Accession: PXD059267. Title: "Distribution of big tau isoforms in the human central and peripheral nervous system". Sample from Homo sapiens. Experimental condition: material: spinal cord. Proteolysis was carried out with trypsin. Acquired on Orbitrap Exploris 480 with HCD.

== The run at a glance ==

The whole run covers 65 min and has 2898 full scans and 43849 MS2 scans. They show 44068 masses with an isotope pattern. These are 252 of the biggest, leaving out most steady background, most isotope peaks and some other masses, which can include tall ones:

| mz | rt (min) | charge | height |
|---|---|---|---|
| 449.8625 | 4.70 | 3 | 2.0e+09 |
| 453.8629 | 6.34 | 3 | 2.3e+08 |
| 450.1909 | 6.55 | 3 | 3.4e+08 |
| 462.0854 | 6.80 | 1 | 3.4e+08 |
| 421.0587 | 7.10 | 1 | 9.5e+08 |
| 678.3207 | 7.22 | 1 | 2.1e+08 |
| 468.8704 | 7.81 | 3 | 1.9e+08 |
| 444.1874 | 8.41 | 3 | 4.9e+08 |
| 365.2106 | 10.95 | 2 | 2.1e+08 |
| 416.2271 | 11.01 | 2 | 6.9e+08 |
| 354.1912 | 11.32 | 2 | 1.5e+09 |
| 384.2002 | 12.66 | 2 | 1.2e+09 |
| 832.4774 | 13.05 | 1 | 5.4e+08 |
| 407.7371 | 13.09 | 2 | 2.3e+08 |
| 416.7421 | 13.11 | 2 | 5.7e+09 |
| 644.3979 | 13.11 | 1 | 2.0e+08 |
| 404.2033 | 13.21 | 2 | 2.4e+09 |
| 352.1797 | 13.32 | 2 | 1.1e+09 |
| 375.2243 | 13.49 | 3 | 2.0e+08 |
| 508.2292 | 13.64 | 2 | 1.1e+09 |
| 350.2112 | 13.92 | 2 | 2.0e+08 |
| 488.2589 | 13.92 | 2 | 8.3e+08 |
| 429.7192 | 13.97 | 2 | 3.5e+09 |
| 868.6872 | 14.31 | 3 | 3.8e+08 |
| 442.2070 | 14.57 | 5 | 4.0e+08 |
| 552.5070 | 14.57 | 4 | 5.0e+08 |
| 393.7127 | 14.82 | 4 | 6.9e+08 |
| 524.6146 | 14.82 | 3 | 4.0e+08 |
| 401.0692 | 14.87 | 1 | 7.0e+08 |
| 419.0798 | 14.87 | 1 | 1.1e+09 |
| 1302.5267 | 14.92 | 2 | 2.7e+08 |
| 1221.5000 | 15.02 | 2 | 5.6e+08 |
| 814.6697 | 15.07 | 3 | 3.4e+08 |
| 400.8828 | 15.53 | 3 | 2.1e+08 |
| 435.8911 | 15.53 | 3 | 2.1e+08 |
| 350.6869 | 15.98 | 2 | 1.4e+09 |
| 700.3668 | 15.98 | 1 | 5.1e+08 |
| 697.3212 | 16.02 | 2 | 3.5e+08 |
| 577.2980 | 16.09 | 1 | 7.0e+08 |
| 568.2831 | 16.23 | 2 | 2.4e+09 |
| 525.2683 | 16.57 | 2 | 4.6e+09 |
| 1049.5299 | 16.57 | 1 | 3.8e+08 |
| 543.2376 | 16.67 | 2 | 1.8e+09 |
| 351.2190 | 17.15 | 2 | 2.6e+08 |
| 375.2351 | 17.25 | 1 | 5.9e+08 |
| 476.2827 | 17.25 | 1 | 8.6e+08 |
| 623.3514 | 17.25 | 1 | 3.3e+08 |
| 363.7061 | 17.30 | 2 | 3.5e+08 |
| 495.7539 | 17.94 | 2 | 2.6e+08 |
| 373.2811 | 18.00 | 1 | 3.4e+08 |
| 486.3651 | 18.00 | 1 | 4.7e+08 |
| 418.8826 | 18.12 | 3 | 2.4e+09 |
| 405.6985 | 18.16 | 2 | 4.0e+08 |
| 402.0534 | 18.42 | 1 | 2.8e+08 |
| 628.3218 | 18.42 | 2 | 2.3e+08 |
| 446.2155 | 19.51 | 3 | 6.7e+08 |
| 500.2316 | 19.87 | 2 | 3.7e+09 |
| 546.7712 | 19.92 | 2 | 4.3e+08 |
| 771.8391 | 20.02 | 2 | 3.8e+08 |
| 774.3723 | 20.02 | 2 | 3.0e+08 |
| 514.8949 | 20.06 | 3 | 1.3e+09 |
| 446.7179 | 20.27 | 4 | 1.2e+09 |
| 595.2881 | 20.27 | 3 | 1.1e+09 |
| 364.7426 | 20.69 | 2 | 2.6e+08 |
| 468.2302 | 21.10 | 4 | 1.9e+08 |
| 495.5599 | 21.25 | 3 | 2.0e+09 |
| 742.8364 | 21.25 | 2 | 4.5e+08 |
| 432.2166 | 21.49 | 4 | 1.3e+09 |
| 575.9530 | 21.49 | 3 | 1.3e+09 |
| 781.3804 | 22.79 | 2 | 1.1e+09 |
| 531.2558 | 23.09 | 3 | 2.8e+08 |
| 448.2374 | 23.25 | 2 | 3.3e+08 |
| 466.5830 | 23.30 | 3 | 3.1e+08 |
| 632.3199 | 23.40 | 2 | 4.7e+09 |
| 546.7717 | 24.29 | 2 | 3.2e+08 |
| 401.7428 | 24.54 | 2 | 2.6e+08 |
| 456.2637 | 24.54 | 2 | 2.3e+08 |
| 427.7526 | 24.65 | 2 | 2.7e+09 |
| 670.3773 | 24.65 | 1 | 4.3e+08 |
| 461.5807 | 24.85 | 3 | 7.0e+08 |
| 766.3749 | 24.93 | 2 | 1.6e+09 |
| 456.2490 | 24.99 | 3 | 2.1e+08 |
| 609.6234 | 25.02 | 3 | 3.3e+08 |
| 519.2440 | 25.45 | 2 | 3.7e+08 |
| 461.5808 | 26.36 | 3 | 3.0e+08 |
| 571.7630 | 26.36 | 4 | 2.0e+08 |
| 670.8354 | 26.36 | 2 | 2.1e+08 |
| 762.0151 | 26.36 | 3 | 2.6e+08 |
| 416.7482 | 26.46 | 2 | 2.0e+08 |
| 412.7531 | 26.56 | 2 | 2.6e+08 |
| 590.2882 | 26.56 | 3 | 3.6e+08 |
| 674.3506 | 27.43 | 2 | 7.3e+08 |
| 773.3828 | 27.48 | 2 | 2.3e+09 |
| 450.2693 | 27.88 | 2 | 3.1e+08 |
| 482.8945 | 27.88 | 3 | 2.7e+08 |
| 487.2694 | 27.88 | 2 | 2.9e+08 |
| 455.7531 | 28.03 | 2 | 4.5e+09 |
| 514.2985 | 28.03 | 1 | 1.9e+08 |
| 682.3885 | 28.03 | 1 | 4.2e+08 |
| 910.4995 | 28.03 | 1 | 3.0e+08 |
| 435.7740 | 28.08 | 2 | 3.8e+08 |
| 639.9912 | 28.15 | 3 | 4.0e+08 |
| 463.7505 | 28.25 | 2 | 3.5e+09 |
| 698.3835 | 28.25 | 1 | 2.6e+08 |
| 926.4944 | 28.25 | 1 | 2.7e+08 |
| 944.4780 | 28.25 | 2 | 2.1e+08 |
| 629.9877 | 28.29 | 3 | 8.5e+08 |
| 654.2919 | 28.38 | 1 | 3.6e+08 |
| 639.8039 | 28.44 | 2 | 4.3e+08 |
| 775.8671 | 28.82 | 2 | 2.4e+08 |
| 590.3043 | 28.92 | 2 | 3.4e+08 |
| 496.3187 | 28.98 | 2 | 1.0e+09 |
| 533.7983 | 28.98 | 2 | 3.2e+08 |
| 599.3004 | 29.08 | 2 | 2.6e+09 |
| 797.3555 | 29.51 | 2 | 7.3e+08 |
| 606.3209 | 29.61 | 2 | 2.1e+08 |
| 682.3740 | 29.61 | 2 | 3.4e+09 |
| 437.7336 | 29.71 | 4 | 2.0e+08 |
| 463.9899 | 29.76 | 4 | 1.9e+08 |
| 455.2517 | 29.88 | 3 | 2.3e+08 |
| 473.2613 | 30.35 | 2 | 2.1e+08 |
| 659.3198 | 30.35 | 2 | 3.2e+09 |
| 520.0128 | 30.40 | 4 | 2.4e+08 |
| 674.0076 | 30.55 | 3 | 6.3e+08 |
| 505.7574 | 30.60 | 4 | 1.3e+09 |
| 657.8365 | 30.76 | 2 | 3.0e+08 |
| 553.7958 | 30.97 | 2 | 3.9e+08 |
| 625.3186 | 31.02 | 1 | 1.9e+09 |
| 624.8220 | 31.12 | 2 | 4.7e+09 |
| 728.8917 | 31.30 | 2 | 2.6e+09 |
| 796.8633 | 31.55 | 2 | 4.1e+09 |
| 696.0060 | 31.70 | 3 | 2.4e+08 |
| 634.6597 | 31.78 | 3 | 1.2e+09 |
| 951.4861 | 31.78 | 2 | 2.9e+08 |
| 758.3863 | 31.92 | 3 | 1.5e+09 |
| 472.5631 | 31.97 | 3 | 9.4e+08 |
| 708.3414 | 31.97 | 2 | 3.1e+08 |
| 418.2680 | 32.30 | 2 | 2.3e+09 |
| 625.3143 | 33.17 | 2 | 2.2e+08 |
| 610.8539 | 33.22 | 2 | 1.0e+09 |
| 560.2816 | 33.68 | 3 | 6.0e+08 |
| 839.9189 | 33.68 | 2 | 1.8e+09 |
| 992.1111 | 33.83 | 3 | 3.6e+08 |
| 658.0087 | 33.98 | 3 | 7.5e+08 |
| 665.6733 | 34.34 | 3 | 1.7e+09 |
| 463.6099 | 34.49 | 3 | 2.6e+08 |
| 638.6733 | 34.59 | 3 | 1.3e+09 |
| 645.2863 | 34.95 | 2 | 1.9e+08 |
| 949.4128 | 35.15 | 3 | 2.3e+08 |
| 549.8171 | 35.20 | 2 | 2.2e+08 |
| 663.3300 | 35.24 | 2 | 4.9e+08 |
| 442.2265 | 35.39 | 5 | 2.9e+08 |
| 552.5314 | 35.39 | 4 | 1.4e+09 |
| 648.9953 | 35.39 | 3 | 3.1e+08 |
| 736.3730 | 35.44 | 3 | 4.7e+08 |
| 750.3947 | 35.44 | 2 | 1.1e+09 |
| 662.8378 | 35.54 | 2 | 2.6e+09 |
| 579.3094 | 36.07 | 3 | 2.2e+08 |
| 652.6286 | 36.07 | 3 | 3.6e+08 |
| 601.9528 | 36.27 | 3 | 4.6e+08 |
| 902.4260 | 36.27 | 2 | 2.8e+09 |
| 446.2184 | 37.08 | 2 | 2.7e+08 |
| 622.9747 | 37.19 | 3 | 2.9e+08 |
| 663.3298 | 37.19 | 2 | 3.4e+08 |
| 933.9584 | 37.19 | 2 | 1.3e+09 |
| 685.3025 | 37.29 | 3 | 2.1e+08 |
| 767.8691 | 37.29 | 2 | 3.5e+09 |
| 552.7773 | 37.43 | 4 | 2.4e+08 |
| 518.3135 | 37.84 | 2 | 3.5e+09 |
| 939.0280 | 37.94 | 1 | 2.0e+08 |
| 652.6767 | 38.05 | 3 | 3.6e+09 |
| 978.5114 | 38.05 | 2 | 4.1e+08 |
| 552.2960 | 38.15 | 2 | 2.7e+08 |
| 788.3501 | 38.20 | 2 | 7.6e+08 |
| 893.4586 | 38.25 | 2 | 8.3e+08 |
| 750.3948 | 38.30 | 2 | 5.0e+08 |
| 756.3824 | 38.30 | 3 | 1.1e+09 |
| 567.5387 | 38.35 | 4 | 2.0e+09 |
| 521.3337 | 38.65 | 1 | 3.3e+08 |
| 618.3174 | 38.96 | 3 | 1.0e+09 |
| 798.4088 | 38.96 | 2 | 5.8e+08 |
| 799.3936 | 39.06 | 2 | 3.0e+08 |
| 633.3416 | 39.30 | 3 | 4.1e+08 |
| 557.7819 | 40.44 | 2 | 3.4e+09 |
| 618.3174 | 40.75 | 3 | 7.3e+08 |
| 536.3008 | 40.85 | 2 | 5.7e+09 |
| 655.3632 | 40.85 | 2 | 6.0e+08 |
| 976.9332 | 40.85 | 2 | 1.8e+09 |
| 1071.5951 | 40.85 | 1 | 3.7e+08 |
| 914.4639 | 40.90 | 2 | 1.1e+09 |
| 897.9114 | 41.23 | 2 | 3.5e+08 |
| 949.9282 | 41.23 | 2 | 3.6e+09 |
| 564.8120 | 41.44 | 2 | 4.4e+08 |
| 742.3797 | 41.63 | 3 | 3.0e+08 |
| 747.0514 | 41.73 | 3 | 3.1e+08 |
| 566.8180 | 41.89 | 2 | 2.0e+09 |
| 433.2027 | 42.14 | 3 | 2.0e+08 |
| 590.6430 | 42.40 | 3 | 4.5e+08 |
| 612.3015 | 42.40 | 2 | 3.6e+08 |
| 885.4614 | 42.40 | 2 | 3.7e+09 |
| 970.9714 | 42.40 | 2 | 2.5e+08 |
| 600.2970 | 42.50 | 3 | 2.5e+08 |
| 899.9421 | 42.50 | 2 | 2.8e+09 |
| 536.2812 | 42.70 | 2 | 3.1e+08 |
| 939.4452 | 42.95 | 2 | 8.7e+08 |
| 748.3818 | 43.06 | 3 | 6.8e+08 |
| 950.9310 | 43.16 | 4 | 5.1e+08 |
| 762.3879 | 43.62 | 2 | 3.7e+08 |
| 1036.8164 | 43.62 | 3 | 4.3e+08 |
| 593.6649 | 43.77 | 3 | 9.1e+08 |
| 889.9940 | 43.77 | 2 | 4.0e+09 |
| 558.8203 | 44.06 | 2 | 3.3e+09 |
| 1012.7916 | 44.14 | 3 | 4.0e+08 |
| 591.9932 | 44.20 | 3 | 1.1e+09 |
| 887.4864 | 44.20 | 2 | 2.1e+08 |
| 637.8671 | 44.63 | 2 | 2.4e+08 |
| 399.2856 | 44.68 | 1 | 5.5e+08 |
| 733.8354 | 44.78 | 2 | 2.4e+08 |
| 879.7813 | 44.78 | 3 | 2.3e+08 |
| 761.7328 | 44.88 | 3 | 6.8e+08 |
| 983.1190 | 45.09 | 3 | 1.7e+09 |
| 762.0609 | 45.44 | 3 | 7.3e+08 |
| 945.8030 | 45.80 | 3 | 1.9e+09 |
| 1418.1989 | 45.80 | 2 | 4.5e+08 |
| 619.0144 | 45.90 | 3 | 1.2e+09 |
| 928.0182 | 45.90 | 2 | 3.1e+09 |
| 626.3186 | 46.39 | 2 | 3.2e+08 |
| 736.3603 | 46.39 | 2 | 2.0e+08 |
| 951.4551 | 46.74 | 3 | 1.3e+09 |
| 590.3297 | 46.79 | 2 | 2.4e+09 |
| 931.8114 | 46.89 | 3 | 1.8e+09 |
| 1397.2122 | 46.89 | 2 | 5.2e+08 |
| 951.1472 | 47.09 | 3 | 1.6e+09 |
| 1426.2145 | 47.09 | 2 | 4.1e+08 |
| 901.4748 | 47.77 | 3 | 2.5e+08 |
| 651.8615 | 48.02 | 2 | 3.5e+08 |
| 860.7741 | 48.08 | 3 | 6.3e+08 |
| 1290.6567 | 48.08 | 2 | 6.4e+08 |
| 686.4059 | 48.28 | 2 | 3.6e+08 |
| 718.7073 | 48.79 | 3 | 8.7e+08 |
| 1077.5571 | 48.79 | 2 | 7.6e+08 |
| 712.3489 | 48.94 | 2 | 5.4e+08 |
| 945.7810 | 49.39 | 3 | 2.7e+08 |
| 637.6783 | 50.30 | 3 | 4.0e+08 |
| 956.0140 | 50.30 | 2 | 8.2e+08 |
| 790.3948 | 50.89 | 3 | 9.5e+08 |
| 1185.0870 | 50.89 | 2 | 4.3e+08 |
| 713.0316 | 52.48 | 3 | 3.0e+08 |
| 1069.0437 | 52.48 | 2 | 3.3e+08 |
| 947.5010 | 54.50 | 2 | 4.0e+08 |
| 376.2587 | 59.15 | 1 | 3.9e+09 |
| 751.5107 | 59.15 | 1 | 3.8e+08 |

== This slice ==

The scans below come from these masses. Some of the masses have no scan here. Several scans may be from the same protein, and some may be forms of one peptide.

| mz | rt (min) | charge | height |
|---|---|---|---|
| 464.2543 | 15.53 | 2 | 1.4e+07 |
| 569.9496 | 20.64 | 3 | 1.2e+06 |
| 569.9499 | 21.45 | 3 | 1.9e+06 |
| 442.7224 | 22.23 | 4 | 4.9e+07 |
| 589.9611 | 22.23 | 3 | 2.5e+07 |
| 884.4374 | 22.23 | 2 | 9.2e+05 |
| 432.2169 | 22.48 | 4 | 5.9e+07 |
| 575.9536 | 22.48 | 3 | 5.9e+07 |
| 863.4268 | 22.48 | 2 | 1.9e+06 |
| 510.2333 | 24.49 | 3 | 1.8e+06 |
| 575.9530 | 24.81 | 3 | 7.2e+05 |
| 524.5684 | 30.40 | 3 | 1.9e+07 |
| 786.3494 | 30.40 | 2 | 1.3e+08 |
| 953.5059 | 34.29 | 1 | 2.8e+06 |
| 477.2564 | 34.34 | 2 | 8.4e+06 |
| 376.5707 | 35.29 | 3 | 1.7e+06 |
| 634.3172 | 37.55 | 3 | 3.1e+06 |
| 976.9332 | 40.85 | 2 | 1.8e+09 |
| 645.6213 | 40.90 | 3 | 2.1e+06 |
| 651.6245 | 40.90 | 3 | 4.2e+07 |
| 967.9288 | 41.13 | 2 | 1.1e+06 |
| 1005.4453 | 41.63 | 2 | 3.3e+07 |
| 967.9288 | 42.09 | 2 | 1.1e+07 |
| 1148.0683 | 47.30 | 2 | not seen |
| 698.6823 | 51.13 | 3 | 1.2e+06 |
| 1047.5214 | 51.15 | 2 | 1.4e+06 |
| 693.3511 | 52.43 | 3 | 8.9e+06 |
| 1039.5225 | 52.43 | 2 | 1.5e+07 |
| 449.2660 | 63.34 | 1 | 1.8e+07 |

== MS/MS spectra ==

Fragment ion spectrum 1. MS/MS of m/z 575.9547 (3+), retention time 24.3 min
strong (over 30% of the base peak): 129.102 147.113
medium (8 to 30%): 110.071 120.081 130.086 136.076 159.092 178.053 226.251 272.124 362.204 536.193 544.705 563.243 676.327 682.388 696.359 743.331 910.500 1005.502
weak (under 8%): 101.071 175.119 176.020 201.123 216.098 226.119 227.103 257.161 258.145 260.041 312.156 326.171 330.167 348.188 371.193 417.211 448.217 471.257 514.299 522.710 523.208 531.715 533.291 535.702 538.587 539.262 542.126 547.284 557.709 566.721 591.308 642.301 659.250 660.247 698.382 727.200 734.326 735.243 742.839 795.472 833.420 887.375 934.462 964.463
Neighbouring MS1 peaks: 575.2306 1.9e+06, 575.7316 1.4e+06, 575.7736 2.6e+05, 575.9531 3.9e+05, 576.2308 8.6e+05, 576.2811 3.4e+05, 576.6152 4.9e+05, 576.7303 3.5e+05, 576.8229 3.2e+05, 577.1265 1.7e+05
Proposed peptides:
1) LKSNN[+0.9840]YATHYAESVK: 75%
2) LKSN[+0.9840]NYATHYAESVK: 20%
Interpreted peaks for the first candidate: imm(H) = 110.071; y(1)-H2O = 129.102; y(1)-NH3 = 130.086; imm(Y) = 136.076; y(1) = 147.113; y(5)-H2O^2 = 258.145; y(7)^2 = 417.211; y(5) = 533.291; y(11)^2 = 642.301; y(6) = 696.359; y(13)-NH3^2 = 734.326; y(13)^2 = 742.839; y(7) = 833.420; y(8) = 934.462; y(9) = 1005.502

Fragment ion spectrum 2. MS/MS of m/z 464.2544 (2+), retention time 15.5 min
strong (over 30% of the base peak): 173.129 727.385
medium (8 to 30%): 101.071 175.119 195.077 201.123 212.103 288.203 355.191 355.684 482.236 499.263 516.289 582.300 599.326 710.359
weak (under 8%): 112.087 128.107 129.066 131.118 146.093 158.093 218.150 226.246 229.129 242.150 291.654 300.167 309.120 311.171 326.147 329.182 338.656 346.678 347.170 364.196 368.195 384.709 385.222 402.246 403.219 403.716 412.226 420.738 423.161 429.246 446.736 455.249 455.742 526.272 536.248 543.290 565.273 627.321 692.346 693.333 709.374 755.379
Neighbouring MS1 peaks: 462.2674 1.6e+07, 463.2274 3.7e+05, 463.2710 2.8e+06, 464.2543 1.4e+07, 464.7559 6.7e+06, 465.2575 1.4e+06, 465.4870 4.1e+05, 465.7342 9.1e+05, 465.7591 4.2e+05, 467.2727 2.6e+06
Proposed peptides:
1) [+26.0157]-EQKNNLR: 75%
Interpreted peaks: imm(Q) = 101.071; imm(R-NH3) = 112.087; y(1)-NH3 = 158.093; y(1) = 175.119; y(2) = 288.203; b(6)-H2O^2 = 368.195; y(3)-NH3 = 385.222; y(3) = 402.246; p-H2O^2 = 455.249; p-NH3^2 = 455.742; y(4)-NH3 = 499.263; y(4) = 516.289

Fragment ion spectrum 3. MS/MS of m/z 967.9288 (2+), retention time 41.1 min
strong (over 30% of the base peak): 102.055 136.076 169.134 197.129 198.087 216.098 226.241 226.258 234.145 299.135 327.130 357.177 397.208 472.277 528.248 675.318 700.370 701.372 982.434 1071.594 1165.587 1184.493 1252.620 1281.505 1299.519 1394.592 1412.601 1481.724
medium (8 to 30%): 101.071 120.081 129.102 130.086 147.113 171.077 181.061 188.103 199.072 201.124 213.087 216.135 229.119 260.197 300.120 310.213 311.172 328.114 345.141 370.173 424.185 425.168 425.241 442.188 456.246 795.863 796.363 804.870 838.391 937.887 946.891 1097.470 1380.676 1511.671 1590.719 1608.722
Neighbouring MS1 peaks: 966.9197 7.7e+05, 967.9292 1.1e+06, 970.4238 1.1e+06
Proposed peptides:
1) NTEPVLD[-18.0106]SDGSYFMYSK: 75%
Interpreted peaks: imm(E) = 102.055; imm(F) = 120.081; y(1)-H2O = 129.102; y(1)-NH3 = 130.086; imm(Y) = 136.076; y(1) = 147.113; a(2) = 188.103; b(2)-H2O = 198.087; b(2)-NH3 = 199.072; b(2) = 216.098; y(2)-H2O = 216.135; y(2) = 234.145; int. PVL = 310.213; b(3)-H2O = 327.130; b(3)-NH3 = 328.114; b(3) = 345.141; y(3) = 397.208; b(4)-H2O = 424.185; b(4)-NH3 = 425.168; b(4) = 442.188; y(4) = 528.248; y(5) = 675.318; y(14)^2 = 795.863; y(14)^2+i = 796.363; b(8) = 838.391; y(8) = 982.434; b(11) = 1097.470; y(10) = 1184.493; y(11) = 1281.505; y(12) = 1394.592; y(14) = 1590.719

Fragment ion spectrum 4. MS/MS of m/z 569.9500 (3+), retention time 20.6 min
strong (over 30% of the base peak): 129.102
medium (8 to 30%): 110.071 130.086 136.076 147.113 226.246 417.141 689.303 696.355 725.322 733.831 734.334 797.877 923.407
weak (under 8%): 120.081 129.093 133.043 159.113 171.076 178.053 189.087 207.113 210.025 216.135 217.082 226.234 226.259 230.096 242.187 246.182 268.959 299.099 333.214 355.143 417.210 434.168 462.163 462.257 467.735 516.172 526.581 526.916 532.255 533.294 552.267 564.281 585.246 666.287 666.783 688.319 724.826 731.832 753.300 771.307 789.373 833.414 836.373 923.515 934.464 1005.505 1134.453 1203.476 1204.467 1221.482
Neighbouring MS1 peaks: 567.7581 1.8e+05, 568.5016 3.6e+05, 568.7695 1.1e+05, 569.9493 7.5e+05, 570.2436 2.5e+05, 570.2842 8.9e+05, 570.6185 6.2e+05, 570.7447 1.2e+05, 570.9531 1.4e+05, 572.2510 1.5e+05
Proposed peptides:
1) LKSNN[-17.0265]YATHYAESVK: 35%
2) LKSN[-17.0265]NYATHYAESVK: 35%
Interpreted peaks for the first candidate: imm(H) = 110.071; y(1)-H2O = 129.102; y(1)-NH3 = 130.086; imm(Y) = 136.076; y(1) = 147.113; b(2) = 242.187; y(2) = 246.182; int. SNN[-17.0265] = 299.099; y(3) = 333.214; y(7)^2 = 417.210; int. SNN[-17.0265]Y = 462.163; y(4) = 462.257; y(8)^2 = 467.735; y(14)^3 = 532.255; y(5) = 533.294; p-NH3^3 = 564.281; b(12)^2 = 688.319; y(6) = 696.355; y(13)-H2O^2 = 724.826; y(13)-NH3^2 = 725.322; b(13)^2 = 731.832; y(13)^2 = 733.831; y(13)^2+i = 734.334; y(14)-NH3^2 = 789.373; y(14)^2 = 797.877; y(7) = 833.414; y(8) = 934.464; y(9) = 1005.505

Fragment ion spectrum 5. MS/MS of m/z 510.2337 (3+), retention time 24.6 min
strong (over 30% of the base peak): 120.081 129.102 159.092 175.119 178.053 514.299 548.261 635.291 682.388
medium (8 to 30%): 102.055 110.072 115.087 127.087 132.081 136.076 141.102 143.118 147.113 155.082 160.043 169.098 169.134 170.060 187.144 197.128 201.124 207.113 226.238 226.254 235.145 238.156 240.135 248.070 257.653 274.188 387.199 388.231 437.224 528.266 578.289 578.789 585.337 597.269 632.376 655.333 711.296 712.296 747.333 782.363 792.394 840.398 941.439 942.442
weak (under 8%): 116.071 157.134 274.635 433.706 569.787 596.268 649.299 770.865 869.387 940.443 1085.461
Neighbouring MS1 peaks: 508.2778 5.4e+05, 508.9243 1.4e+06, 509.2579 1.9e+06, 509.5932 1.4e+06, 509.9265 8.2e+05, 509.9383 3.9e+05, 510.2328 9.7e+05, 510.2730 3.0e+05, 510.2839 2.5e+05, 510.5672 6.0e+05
Proposed peptides:
1) WEKTDSFSC[+57.0215]NVR: 99%
Interpreted peaks: imm(E) = 102.055; imm(F) = 120.081; imm(W) = 159.092; y(1) = 175.119; y(2) = 274.188; y(4)^2 = 274.635; y(3) = 388.231; y(4) = 548.261; y(5) = 635.291; b(6) = 747.333; y(6) = 782.363; y(7) = 869.387; y(9) = 1085.461

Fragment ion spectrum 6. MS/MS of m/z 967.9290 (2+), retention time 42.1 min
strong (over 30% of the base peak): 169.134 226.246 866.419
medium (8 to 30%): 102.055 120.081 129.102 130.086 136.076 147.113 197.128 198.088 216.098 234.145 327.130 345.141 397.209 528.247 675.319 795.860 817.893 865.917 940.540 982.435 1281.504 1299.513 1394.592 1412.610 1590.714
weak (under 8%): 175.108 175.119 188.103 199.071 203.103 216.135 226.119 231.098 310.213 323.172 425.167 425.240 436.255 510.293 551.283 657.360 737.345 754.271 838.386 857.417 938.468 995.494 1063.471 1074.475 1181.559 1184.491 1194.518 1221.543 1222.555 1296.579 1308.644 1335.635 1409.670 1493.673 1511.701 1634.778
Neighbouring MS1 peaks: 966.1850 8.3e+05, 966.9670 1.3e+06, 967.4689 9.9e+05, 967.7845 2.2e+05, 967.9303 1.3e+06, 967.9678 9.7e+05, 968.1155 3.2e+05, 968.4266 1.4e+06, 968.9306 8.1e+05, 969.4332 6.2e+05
Proposed peptides: unassigned

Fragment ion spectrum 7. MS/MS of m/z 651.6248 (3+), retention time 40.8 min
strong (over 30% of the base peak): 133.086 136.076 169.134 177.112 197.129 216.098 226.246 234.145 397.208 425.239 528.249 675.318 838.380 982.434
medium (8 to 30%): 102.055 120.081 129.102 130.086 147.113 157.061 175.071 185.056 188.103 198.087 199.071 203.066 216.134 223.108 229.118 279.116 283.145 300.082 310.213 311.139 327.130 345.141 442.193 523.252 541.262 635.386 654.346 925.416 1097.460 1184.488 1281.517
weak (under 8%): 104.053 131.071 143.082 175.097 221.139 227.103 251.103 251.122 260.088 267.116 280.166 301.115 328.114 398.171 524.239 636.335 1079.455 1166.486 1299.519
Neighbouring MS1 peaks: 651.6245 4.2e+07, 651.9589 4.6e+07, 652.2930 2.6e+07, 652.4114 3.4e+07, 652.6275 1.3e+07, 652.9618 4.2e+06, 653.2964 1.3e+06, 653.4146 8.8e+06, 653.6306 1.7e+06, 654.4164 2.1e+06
Proposed peptides:
1) NTEPVLDSDGSYFMYSK: 99%
Interpreted peaks: imm(E) = 102.055; imm(M) = 104.053; imm(F) = 120.081; y(1)-H2O = 129.102; y(1)-NH3 = 130.086; imm(Y) = 136.076; y(1) = 147.113; int. PV-CO = 169.134; int. DS-CO = 175.071; int. DS-H2O = 185.056; a(2) = 188.103; int. PV = 197.129; b(2)-H2O = 198.087; b(2)-NH3 = 199.071; int. DS = 203.066; b(2) = 216.098; y(2)-H2O = 216.134; int. SY-CO = 223.108; int. EP = 227.103; int. LD = 229.118; y(2) = 234.145; int. SY = 251.103; int. FM-CO = 251.122; int. SDG = 260.088; int. FM = 279.116; int. YF-CO = 283.145; int. PVL = 310.213; int. YF = 311.139; b(3)-H2O = 327.130; b(3)-NH3 = 328.114; b(3) = 345.141; y(3) = 397.208; int. SYF = 398.171; int. PVLD = 425.239; b(4) = 442.193; b(5)-H2O = 523.252; b(5)-NH3 = 524.239; y(4) = 528.249; b(5) = 541.262; b(6)-H2O = 636.335; b(6) = 654.346; y(5) = 675.318; y(6) = 838.380; y(7) = 925.416; y(8) = 982.434; y(9)-H2O = 1079.455; y(9) = 1097.460; y(10)-H2O = 1166.486; y(10) = 1184.488; y(11)-H2O = 1281.517; y(11) = 1299.519

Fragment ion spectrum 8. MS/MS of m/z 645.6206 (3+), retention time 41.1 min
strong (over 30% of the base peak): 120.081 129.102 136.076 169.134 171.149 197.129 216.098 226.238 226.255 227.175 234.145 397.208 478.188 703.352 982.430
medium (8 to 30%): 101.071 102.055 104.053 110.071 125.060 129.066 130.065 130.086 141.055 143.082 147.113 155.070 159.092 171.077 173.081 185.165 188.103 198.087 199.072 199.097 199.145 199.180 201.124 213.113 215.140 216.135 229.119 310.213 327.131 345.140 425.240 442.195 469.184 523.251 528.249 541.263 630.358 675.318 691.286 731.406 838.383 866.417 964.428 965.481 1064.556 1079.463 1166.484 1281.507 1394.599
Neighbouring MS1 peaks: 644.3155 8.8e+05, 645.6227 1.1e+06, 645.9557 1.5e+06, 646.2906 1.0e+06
Relative to scan 7, this peptide measures about 18.01 Da lighter. Shared peaks include scan 7's b(5), y(1), y(2), y(3), y(4), y(5), y(6) and y(8). Shifted by that mass: scan 7's y(10) to 1166.484, y(11) to 1281.507.
Proposed peptides:
1) NTEPVLDSD[-18.0106]GSYFMYSK: 55%
2) NTEPVLDS[-18.0106]DGSYFMYSK: 15%
3) NTEPVLDSDGS[-18.0106]YFMYSK: 10%
Interpreted peaks for the first candidate: imm(E) = 102.055; imm(M) = 104.053; imm(F) = 120.081; y(1)-H2O = 129.102; y(1)-NH3 = 130.086; imm(Y) = 136.076; y(1) = 147.113; int. PV-CO = 169.134; a(2) = 188.103; int. PV = 197.129; b(2)-H2O = 198.087; b(2)-NH3 = 199.072; int. LD-CO = 201.124; b(2) = 216.098; y(2)-H2O = 216.135; int. LD = 229.119; y(2) = 234.145; int. PVL = 310.213; b(3)-H2O = 327.131; b(3) = 345.140; y(3) = 397.208; int. PVLD = 425.240; b(4) = 442.195; b(5)-H2O = 523.251; y(4) = 528.249; b(5) = 541.263; y(5) = 675.318; y(6) = 838.383; y(8)-H2O = 964.428; y(8) = 982.430; y(10) = 1166.484; y(11) = 1281.507; y(12) = 1394.599

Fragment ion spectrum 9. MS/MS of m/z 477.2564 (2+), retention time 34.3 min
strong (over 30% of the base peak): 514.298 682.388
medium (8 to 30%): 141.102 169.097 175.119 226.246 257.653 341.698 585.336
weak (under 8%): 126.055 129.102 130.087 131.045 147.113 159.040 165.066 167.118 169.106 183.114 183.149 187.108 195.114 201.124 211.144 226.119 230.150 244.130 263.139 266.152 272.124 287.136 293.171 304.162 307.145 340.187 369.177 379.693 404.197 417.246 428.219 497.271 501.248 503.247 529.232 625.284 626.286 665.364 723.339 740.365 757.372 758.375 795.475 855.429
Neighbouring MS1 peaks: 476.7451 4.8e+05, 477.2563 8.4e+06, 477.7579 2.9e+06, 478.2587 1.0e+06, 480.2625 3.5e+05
Proposed peptides:
1) [+43.0058]-DLPAPIER: 90%
Interpreted peaks: a(1) = 131.045; int. PA-CO = 141.102; b(1) = 159.040; int. PA = 169.097; y(1) = 175.119; int. LP-CO = 183.149; int. LP = 211.144; a(2) = 244.130; y(4)^2 = 257.653; int. PAP = 266.152; b(2) = 272.124; y(2)-NH3 = 287.136; y(5)^2 = 293.171; y(2) = 304.162; int. PIE = 340.187; y(6)^2 = 341.698; b(3) = 369.177; y(3) = 417.246; y(4)-NH3 = 497.271; y(4) = 514.298; y(5) = 585.336; y(6)-NH3 = 665.364; y(6) = 682.388; y(7) = 795.475

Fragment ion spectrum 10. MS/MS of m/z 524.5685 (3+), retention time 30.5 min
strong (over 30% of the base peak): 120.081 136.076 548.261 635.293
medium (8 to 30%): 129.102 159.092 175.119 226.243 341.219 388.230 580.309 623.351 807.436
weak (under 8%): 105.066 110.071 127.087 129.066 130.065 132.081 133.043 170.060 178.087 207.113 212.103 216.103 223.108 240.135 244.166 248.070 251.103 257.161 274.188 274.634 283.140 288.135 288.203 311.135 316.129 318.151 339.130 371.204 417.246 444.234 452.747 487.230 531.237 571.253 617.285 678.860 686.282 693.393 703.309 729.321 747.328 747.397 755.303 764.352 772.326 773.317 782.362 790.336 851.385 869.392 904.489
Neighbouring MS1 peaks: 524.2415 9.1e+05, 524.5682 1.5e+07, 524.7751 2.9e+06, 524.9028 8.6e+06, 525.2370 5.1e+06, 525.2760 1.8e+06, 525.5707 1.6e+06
Against scan 5, this peptide measures about 43.00 Da heavier. The peaks in common include scan 5's y(1), y(2), y(3), y(4), y(4)^2, y(5), y(6) and y(7). Moved by the same mass: that scan's b(6) to 790.336.
Proposed peptides:
1) WEK[+43.0058]TDSFSC[+57.0215]NVR: 90%
Interpreted peaks: imm(F) = 120.081; imm(C(cam)) = 133.043; imm(W) = 159.092; y(1) = 175.119; int. SC[+57.0215] = 248.070; y(2)-NH3 = 257.161; y(2) = 274.188; y(4)^2 = 274.634; a(2) = 288.135; b(2) = 316.129; y(5)^2 = 318.151; y(3)-NH3 = 371.204; y(3) = 388.230; b(3) = 487.230; y(4)-NH3 = 531.237; y(4) = 548.261; b(4)-NH3 = 571.253; y(5)-H2O = 617.285; y(5) = 635.293; b(5)-NH3 = 686.282; b(5) = 703.309; y(6)-H2O = 764.352; b(6)-H2O = 772.326; b(6)-NH3 = 773.317; y(6) = 782.362; b(6) = 790.336; y(7)-H2O = 851.385; y(7) = 869.392

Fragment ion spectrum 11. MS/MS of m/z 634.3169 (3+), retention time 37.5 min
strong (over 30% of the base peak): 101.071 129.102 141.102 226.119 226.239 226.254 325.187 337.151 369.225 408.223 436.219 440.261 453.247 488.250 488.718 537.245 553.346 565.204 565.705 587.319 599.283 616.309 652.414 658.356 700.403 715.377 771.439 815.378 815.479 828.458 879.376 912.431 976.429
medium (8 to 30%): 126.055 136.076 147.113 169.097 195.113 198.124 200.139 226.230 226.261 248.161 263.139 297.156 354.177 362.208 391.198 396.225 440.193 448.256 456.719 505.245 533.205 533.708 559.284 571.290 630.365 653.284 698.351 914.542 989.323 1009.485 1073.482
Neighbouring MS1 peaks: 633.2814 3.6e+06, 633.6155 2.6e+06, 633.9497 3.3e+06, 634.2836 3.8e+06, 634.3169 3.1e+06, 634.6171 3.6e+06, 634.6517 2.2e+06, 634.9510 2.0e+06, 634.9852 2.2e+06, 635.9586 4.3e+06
Proposed peptides:
1) [+57.0215]-APQVYVLPPPEEEM[+15.9949]TK: 30%
Interpreted peaks: a(1) = 101.071; y(1)-H2O = 129.102; imm(Y) = 136.076; y(1) = 147.113; int. PP = 195.113; a(2) = 198.124; b(2) = 226.119; y(2) = 248.161; int. VY = 263.139; int. PQV = 325.187; b(3)-NH3 = 337.151; b(3) = 354.177; int. VYV = 362.208; int. QVY = 391.198; b(4)-NH3 = 436.219; y(7)^2 = 440.193; b(4) = 453.247; y(8)-CH4SO^2 = 456.719; int. PQVY = 488.250; y(8)^2 = 488.718; y(9)-CH4SO^2 = 505.245; y(9)^2 = 537.245; int. PQVYV = 587.319; b(5)-NH3 = 599.283; b(5) = 616.309; y(5) = 653.284; b(6)-NH3 = 698.351; int. PQVYVL = 700.403; b(6) = 715.377; y(7)-CH4SO = 815.378; b(7) = 828.458; y(7) = 879.376; y(8)-CH4SO = 912.431; y(8) = 976.429; y(9)-CH4SO = 1009.485; y(9) = 1073.482

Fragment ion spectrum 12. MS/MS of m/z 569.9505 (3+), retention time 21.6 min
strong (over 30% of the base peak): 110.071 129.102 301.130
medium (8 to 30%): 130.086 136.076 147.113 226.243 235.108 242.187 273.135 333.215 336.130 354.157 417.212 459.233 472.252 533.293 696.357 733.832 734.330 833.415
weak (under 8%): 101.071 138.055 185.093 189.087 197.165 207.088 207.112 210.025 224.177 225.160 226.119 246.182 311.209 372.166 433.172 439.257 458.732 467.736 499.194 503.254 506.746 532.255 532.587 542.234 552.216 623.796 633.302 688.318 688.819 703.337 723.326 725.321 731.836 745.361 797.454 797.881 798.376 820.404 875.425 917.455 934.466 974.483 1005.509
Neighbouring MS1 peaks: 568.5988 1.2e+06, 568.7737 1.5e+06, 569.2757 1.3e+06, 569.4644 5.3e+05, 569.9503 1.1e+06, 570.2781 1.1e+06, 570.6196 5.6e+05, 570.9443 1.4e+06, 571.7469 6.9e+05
Proposed peptides:
1) LKSNN[-17.0265]YATHYAESVK: 50%
2) LKSN[-17.0265]NYATHYAESVK: 20%
Interpreted peaks for the first candidate: imm(H) = 110.071; y(1)-H2O = 129.102; y(1)-NH3 = 130.086; imm(Y) = 136.076; y(1) = 147.113; int. YA-CO = 207.112; b(2)-H2O = 224.177; b(2)-NH3 = 225.160; int. YA = 235.108; b(2) = 242.187; y(2) = 246.182; int. HY-CO = 273.135; int. HY = 301.130; b(3)-H2O = 311.209; y(3) = 333.215; int. HYA = 372.166; y(7)^2 = 417.212; int. N[-17.0265]YAT = 433.172; y(8)-H2O^2 = 458.732; y(8)^2 = 467.736; y(9)^2 = 503.254; b(9)^2 = 506.746; y(14)^3 = 532.255; y(14)^3+i = 532.587; y(5) = 533.293; b(11)^2 = 623.796; y(11)^2 = 633.302; b(12)^2 = 688.318; b(12)^2+i = 688.819; y(6) = 696.357; b(6) = 703.337; b(13)-NH3^2 = 723.326; y(13)-NH3^2 = 725.321; b(13)^2 = 731.836; y(13)^2 = 733.832; y(13)^2+i = 734.330; y(14)^2 = 797.881; y(14)^2+i = 798.376; y(7) = 833.415; b(8) = 875.425; y(8) = 934.466; y(9) = 1005.509

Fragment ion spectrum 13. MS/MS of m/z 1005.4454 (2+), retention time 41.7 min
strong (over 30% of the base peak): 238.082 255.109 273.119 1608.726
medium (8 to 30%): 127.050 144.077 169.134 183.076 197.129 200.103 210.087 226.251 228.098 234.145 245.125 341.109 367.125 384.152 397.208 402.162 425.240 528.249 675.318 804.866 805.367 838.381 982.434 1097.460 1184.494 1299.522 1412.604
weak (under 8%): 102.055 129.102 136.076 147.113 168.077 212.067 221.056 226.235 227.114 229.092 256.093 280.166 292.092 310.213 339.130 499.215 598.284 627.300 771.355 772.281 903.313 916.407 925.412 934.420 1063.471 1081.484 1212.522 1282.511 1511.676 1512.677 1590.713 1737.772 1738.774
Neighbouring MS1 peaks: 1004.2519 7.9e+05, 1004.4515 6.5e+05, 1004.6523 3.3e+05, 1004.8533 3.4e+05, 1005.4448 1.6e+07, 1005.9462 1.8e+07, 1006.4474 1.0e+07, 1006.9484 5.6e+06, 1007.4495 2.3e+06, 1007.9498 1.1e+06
Relative to scan 7, this peptide measures about 57.02 Da heavier. Recurring here: that scan's y(4), y(5), y(6), y(7), y(8), y(9), y(10) and y(11). Shifted by that mass: scan 7's b(2) to 273.119, b(3) to 402.162, b(4) to 499.215, b(5) to 598.284.
Proposed peptides:
1) [+57.0215]-NTEPVLDSDGSYFMYSK: 70%
Interpreted peaks: imm(E) = 102.055; y(1)-H2O = 129.102; imm(Y) = 136.076; a(1) = 144.077; y(1) = 147.113; int. PV-CO = 169.134; int. PV = 197.129; y(2) = 234.145; a(2) = 245.125; b(2)-H2O = 255.109; b(2)-NH3 = 256.093; b(2) = 273.119; int. PVL = 310.213; b(3)-H2O = 384.152; y(3) = 397.208; b(3) = 402.162; int. PVLD = 425.240; b(4) = 499.215; y(4) = 528.249; b(5) = 598.284; int. PVLDSD = 627.300; y(5) = 675.318; y(14)^2 = 804.866; y(14)^2+i = 805.367; y(6) = 838.381; y(7) = 925.412; y(8) = 982.434; y(9) = 1097.460; y(10) = 1184.494; y(11) = 1299.522; y(12) = 1412.604; y(13) = 1511.676; y(13)+i = 1512.677; y(14)-H2O = 1590.713; y(14) = 1608.726; y(15) = 1737.772; y(15)+i = 1738.774

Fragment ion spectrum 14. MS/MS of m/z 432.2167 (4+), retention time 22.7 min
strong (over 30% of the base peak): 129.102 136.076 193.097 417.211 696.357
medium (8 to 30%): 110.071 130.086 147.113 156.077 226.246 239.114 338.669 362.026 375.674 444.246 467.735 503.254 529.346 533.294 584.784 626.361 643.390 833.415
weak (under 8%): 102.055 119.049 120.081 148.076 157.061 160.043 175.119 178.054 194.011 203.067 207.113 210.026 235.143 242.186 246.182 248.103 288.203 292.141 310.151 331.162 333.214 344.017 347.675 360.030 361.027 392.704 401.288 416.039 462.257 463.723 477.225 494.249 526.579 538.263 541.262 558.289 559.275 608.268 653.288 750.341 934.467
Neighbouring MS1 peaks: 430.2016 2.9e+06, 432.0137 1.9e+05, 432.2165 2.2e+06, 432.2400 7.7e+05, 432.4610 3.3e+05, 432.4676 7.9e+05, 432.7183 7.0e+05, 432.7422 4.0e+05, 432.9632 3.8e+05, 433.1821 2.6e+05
Proposed peptides:
1) LKSNN[+0.9840]YATHYAESVK: 70%
2) LKSN[+0.9840]NYATHYAESVK: 30%
Interpreted peaks for the first candidate: imm(E) = 102.055; imm(H) = 110.071; y(1)-H2O = 129.102; y(1)-NH3 = 130.086; imm(Y) = 136.076; y(1) = 147.113; int. TH = 239.114; b(2) = 242.186; y(2) = 246.182; int. ATH-H2O = 292.141; int. ATH = 310.151; y(3) = 333.214; y(7)^2 = 417.211; y(4)-H2O = 444.246; y(4) = 462.257; y(8)^2 = 467.735; y(9)-H2O^2 = 494.249; y(9)^2 = 503.254; y(5) = 533.294; y(14)^3 = 538.263; b(5)-NH3 = 541.262; b(5) = 558.289; y(10)^2 = 584.784; y(6) = 696.357; y(7) = 833.415; y(8) = 934.467

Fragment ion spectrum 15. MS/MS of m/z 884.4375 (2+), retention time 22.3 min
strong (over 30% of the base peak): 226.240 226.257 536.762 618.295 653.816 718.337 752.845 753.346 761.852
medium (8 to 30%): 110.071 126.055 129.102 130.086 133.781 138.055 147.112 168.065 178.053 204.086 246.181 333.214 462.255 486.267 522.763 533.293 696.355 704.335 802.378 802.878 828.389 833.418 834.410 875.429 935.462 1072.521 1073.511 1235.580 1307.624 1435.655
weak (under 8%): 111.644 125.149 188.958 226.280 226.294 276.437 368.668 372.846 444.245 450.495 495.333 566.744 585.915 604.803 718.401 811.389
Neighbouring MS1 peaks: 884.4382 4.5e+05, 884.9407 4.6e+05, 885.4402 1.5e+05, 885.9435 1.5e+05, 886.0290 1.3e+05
Proposed peptides:
1) [+43.0058]-LKSNNYATHYAESVK: 85%
Interpreted peaks: imm(H) = 110.071; a(1) = 129.102; y(1)-NH3 = 130.086; y(1) = 147.112; y(2) = 246.181; y(3) = 333.214; y(4)-H2O = 444.245; y(4) = 462.255; b(4) = 486.267; y(5) = 533.293; b(9)^2 = 536.762; b(10)^2 = 618.295; b(11)^2 = 653.816; y(6) = 696.355; b(12)^2 = 718.337; b(13)-H2O^2 = 752.845; b(13)-NH3^2 = 753.346; b(13)^2 = 761.852; b(14)-H2O^2 = 802.378; b(14)-NH3^2 = 802.878; b(14)^2 = 811.389; y(7) = 833.418; b(7) = 834.410; p-H2O^2 = 875.429; b(8) = 935.462; b(9) = 1072.521; b(10) = 1235.580; b(12) = 1435.655

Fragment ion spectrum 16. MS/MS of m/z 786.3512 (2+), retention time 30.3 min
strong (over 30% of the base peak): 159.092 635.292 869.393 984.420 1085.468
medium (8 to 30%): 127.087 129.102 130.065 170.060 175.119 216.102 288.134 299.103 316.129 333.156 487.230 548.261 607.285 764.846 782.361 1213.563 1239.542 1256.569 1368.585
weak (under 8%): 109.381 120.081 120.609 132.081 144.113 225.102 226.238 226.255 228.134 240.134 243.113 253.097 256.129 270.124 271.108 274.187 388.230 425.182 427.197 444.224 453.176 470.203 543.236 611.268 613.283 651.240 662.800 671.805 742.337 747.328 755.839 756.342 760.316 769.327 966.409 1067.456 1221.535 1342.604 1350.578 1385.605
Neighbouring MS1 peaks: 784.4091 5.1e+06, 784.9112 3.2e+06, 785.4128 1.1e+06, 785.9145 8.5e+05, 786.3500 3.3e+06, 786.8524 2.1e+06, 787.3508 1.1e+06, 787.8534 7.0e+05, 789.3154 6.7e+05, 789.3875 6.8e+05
Same neutral mass as scan 10, in a different charge state and at about the same time. Recurring here: scan 10's b(3), y(1), y(2), y(3), y(4), y(5), y(6) and y(7).
Proposed peptides:
1) WEK[+43.0058]TDSFSC[+57.0215]NVR: 90%
Interpreted peaks: imm(F) = 120.081; imm(W) = 159.092; y(1) = 175.119; y(2) = 274.187; a(2) = 288.134; b(2) = 316.129; y(3) = 388.230; b(3)-NH3 = 470.203; b(3) = 487.230; y(9)^2 = 543.236; y(4) = 548.261; y(5) = 635.292; y(6) = 782.361; y(7) = 869.393; y(8)-H2O = 966.409; y(8) = 984.420; y(9)-H2O = 1067.456; y(9) = 1085.468; y(10)-NH3 = 1239.542; y(10) = 1256.569; y(11)-NH3 = 1368.585; y(11) = 1385.605

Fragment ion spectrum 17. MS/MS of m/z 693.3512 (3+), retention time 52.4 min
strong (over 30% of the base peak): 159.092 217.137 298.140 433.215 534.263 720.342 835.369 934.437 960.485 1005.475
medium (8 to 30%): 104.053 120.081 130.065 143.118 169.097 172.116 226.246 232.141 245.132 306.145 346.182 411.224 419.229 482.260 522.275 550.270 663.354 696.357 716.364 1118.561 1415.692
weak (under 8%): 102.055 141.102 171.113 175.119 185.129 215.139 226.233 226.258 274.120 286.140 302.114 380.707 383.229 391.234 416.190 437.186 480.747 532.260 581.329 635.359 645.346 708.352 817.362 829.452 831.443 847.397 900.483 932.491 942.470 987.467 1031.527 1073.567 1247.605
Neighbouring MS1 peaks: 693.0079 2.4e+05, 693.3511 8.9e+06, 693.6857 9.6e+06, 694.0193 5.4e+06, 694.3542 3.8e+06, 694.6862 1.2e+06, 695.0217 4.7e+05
Proposed peptides:
1) MITGFLPAEIAVDWTSNGR: 99%
Interpreted peaks: imm(E) = 102.055; imm(M) = 104.053; imm(F) = 120.081; int. PA-CO = 141.102; int. AV-CO = 143.118; imm(W) = 159.092; int. PA = 169.097; int. AV = 171.113; y(1) = 175.119; int. IA = 185.129; int. IT = 215.139; a(2) = 217.137; y(2) = 232.141; b(2) = 245.132; int. DW-CO = 274.120; int. AVD = 286.140; int. PAE = 298.140; int. DW = 302.114; int. TGF = 306.145; b(3) = 346.182; int. LPAE = 411.224; y(4)-NH3 = 416.190; int. ITGF = 419.229; y(4) = 433.215; int. PAEIA = 482.260; a(5) = 522.275; b(5)-H2O = 532.260; y(5) = 534.263; b(5) = 550.270; int. PAEIAV = 581.329; a(6) = 635.359; b(6)-H2O = 645.346; b(6) = 663.354; y(13)^2 = 708.352; y(6) = 720.342; y(7)-H2O = 817.362; b(8) = 831.443; y(7) = 835.369; a(9) = 932.491; y(8) = 934.437; b(9)-H2O = 942.470; b(9) = 960.485; y(9)-H2O = 987.467; y(9) = 1005.475; b(10) = 1073.567; y(10) = 1118.561; y(11) = 1247.605; y(13) = 1415.692

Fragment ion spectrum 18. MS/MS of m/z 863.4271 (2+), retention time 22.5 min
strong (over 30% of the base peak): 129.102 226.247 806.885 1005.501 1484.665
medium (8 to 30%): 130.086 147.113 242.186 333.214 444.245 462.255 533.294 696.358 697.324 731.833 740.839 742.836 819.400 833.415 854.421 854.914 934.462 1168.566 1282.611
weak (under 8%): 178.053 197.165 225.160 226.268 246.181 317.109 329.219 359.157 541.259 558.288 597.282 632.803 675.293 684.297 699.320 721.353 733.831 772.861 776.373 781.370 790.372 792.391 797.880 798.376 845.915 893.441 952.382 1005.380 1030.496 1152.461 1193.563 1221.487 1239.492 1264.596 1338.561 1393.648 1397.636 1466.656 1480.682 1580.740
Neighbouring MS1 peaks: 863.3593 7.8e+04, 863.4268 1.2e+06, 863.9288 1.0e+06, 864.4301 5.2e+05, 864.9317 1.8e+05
Against scan 15, this peptide measures about 42.02 Da lighter. Shared peaks include that scan's y(1), y(2), y(3), y(4), y(5), y(6) and y(7). Moved by the same mass: scan 15's b(4) to 444.245, b(7) to 792.391, b(8) to 893.441, b(9) to 1030.496, b(10) to 1193.563.
Proposed peptides:
1) LKSN[+0.9840]NYATHYAESVK: 95%
Interpreted peaks: y(1)-H2O = 129.102; y(1)-NH3 = 130.086; y(1) = 147.113; b(2)-NH3 = 225.160; b(2) = 242.186; y(2) = 246.181; int. SN[+0.9840]N = 317.109; b(3) = 329.219; y(3) = 333.214; b(4) = 444.245; y(4) = 462.255; y(5) = 533.294; b(5)-NH3 = 541.259; b(5) = 558.288; b(10)^2 = 597.282; b(11)^2 = 632.803; y(6) = 696.358; b(12)^2 = 697.324; y(12)^2 = 699.320; b(6) = 721.353; b(13)-H2O^2 = 731.833; y(13)-H2O^2 = 733.831; b(13)^2 = 740.839; y(13)^2 = 742.836; b(14)-H2O^2 = 781.370; b(14)^2 = 790.372; b(7) = 792.391; y(14)-H2O^2 = 797.880; y(14)-NH3^2 = 798.376; y(14)^2 = 806.885; y(7) = 833.415; p-H2O^2 = 854.421; p-NH3^2 = 854.914; b(8) = 893.441; y(8) = 934.462; y(9) = 1005.501; b(9) = 1030.496; y(10) = 1168.566; b(10) = 1193.563; b(11) = 1264.596; y(11) = 1282.611; b(12) = 1393.648; y(12) = 1397.636; y(13)-H2O = 1466.656; b(13) = 1480.682; y(13) = 1484.665

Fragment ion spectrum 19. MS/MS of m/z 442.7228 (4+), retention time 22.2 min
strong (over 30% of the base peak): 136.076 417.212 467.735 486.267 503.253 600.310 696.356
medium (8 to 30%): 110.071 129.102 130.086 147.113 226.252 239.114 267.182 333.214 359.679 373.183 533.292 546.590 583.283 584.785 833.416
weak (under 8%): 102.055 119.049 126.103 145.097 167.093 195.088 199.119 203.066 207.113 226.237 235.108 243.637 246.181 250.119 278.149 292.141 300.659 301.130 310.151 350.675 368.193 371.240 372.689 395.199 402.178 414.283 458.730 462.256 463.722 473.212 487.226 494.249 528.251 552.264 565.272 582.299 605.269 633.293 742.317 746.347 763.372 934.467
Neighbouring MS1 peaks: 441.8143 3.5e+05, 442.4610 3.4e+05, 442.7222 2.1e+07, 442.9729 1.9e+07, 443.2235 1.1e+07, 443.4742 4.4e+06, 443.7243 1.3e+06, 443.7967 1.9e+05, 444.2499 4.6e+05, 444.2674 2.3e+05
Same neutral mass as scan 15, at another charge and at about the same time. Recurring here: scan 15's b(4), y(1), y(2), y(3), y(4), y(5), y(6) and y(7).
Proposed peptides:
1) [+43.0058]-LKSNNYATHYAESVK: 85%
Interpreted peaks: imm(E) = 102.055; imm(H) = 110.071; a(1) = 129.102; y(1)-NH3 = 130.086; imm(Y) = 136.076; y(1) = 147.113; int. YA-CO = 207.113; int. YA = 235.108; int. TH = 239.114; b(4)^2 = 243.637; y(2) = 246.181; b(2)-H2O = 267.182; int. ATH-H2O = 292.141; b(5)^2 = 300.659; int. HY = 301.130; int. ATH = 310.151; y(3) = 333.214; b(6)-H2O^2 = 373.183; int. THY = 402.178; y(7)^2 = 417.212; y(8)-H2O^2 = 458.730; y(4) = 462.256; y(8)^2 = 467.735; int. YATH = 473.212; b(4) = 486.267; y(9)-H2O^2 = 494.249; y(9)^2 = 503.253; b(9)-NH3^2 = 528.251; y(5) = 533.292; b(5)-H2O = 582.299; b(5)-NH3 = 583.283; y(10)^2 = 584.785; b(5) = 600.310; y(11)-NH3^2 = 633.293; y(6) = 696.356; b(6)-NH3 = 746.347; b(6) = 763.372; y(7) = 833.416; y(8) = 934.467

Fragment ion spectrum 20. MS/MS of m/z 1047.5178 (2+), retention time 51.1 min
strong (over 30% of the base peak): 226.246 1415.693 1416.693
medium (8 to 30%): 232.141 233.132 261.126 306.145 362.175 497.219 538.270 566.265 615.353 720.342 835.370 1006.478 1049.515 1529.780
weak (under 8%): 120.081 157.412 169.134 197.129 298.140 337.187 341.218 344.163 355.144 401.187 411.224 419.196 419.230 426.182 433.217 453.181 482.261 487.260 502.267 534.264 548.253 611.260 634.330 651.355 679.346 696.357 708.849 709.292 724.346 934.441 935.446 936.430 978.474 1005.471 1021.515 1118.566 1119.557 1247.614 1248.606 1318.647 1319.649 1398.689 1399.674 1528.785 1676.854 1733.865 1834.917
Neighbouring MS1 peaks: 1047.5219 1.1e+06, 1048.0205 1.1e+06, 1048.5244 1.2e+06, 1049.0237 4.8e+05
Relative to scan 17, the neutral mass is about 15.99 Da heavier. Shared peaks include scan 17's y(5), y(6), y(7), y(8), y(9), y(10), y(11) and y(13). Shifted by that mass: that scan's b(2) to 261.126, b(3) to 362.175, b(5) to 566.265, b(6) to 679.346.
Proposed peptides:
1) M[+15.9949]ITGFLPAEIAVDWTSNGR: 99%
Interpreted peaks: imm(F) = 120.081; b(2)-CH4SO = 197.129; y(2) = 232.141; a(2) = 233.132; b(2) = 261.126; int. PAE = 298.140; int. TGF = 306.145; b(3)-H2O = 344.163; b(3) = 362.175; b(4)-H2O = 401.187; int. LPAE = 411.224; b(4) = 419.196; int. ITGF = 419.230; y(4) = 433.217; int. PAEIA = 482.261; b(5)-CH4SO = 502.267; y(5) = 534.264; a(5) = 538.270; b(5)-H2O = 548.253; b(5) = 566.265; b(6)-CH4SO = 615.353; a(6) = 651.355; b(6) = 679.346; y(6) = 720.342; y(7) = 835.370; y(8) = 934.441; y(9) = 1005.471; y(10) = 1118.566; y(11) = 1247.614; y(12) = 1318.647; y(13) = 1415.693; y(14) = 1528.785

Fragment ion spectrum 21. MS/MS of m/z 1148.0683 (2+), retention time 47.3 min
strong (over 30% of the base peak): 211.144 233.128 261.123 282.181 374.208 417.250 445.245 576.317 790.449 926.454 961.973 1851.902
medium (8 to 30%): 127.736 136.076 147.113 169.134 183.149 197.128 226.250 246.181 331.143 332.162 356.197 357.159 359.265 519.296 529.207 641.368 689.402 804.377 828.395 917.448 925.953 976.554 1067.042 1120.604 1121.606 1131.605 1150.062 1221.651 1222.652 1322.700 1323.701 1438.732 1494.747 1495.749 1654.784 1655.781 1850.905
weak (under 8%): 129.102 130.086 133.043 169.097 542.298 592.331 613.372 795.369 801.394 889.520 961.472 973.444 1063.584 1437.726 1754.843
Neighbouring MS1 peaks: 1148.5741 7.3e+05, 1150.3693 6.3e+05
Proposed peptides:
1) YPLAPVC[+57.0215]GDTTGSSVTLGC[+57.0215]LVK: 99%
Interpreted peaks: y(1)-H2O = 129.102; y(1)-NH3 = 130.086; imm(C(cam)) = 133.043; imm(Y) = 136.076; y(1) = 147.113; int. AP = 169.097; int. PV-CO = 169.134; int. PL-CO = 183.149; int. PV = 197.128; int. PL = 211.144; a(2) = 233.128; y(2) = 246.181; b(2) = 261.123; int. PLA = 282.181; int. LGC[+57.0215] = 331.143; b(3)-H2O = 356.197; int. PVC[+57.0215] = 357.159; y(3) = 359.265; b(3) = 374.208; a(4) = 417.250; b(4) = 445.245; y(4) = 519.296; int. PVC[+57.0215]GD = 529.207; b(5) = 542.298; y(5) = 576.317; a(6) = 613.372; b(6) = 641.368; y(6) = 689.402; y(7) = 790.449; b(7) = 801.394; y(8) = 889.520; y(18)-NH3^2 = 917.448; y(18)^2 = 925.953; y(19)^2 = 961.472; b(9) = 973.444; y(9) = 976.554; y(10) = 1063.584; y(11) = 1120.604; y(11)+i = 1121.606; y(12) = 1221.651; y(12)+i = 1222.652; y(13) = 1322.700; y(13)+i = 1323.701; y(14) = 1437.726; y(14)+i = 1438.732; y(15) = 1494.747; y(15)+i = 1495.749; y(16) = 1654.784; y(18) = 1850.905

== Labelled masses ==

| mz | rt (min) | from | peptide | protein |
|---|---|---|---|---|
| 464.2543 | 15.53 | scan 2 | [+26.0157]-EQKNNLR (uncertain) | BICD1, if the peptide is right |
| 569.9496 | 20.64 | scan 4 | LKSNN[-17.0265]YATHYAESVK (only a guess) | - |
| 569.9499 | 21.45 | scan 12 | LKSNN[-17.0265]YATHYAESVK (uncertain) | - |
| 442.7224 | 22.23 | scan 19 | [+43.0058]-LKSNNYATHYAESVK | - |
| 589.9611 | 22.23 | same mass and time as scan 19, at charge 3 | [+43.0058]-LKSNNYATHYAESVK | - |
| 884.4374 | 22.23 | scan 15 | [+43.0058]-LKSNNYATHYAESVK | - |
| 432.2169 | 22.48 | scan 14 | LKSNN[+0.9840]YATHYAESVK (site uncertain) | - |
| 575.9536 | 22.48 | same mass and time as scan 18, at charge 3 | LKSN[+0.9840]NYATHYAESVK | - |
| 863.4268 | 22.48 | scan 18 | LKSN[+0.9840]NYATHYAESVK | - |
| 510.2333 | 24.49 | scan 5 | WEKTDSFSC[+57.0215]NVR | - |
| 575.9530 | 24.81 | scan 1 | LKSNN[+0.9840]YATHYAESVK (site uncertain) | - |
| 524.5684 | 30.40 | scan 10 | WEK[+43.0058]TDSFSC[+57.0215]NVR | - |
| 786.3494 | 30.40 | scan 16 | WEK[+43.0058]TDSFSC[+57.0215]NVR | - |
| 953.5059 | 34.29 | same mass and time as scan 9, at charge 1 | [+43.0058]-DLPAPIER | - |
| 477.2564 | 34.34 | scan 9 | [+43.0058]-DLPAPIER | - |
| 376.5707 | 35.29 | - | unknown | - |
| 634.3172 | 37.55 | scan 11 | [+57.0215]-APQVYVLPPPEEEM[+15.9949]TK (only a guess) | - |
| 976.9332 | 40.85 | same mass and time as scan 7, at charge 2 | NTEPVLDSDGSYFMYSK | - |
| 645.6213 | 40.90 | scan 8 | NTEPVLDSD[-18.0106]GSYFMYSK (site uncertain) | - |
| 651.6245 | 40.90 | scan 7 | NTEPVLDSDGSYFMYSK | - |
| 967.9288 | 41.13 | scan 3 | NTEPVLD[-18.0106]SDGSYFMYSK (uncertain) | - |
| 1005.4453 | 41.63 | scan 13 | [+57.0215]-NTEPVLDSDGSYFMYSK (uncertain) | - |
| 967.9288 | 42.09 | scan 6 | unknown | - |
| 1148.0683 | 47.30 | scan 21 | YPLAPVC[+57.0215]GDTTGSSVTLGC[+57.0215]LVK | - |
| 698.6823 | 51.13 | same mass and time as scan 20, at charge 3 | M[+15.9949]ITGFLPAEIAVDWTSNGR | - |
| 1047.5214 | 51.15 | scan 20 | M[+15.9949]ITGFLPAEIAVDWTSNGR | - |
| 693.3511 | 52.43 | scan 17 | MITGFLPAEIAVDWTSNGR | - |
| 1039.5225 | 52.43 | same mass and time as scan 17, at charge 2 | MITGFLPAEIAVDWTSNGR | - |
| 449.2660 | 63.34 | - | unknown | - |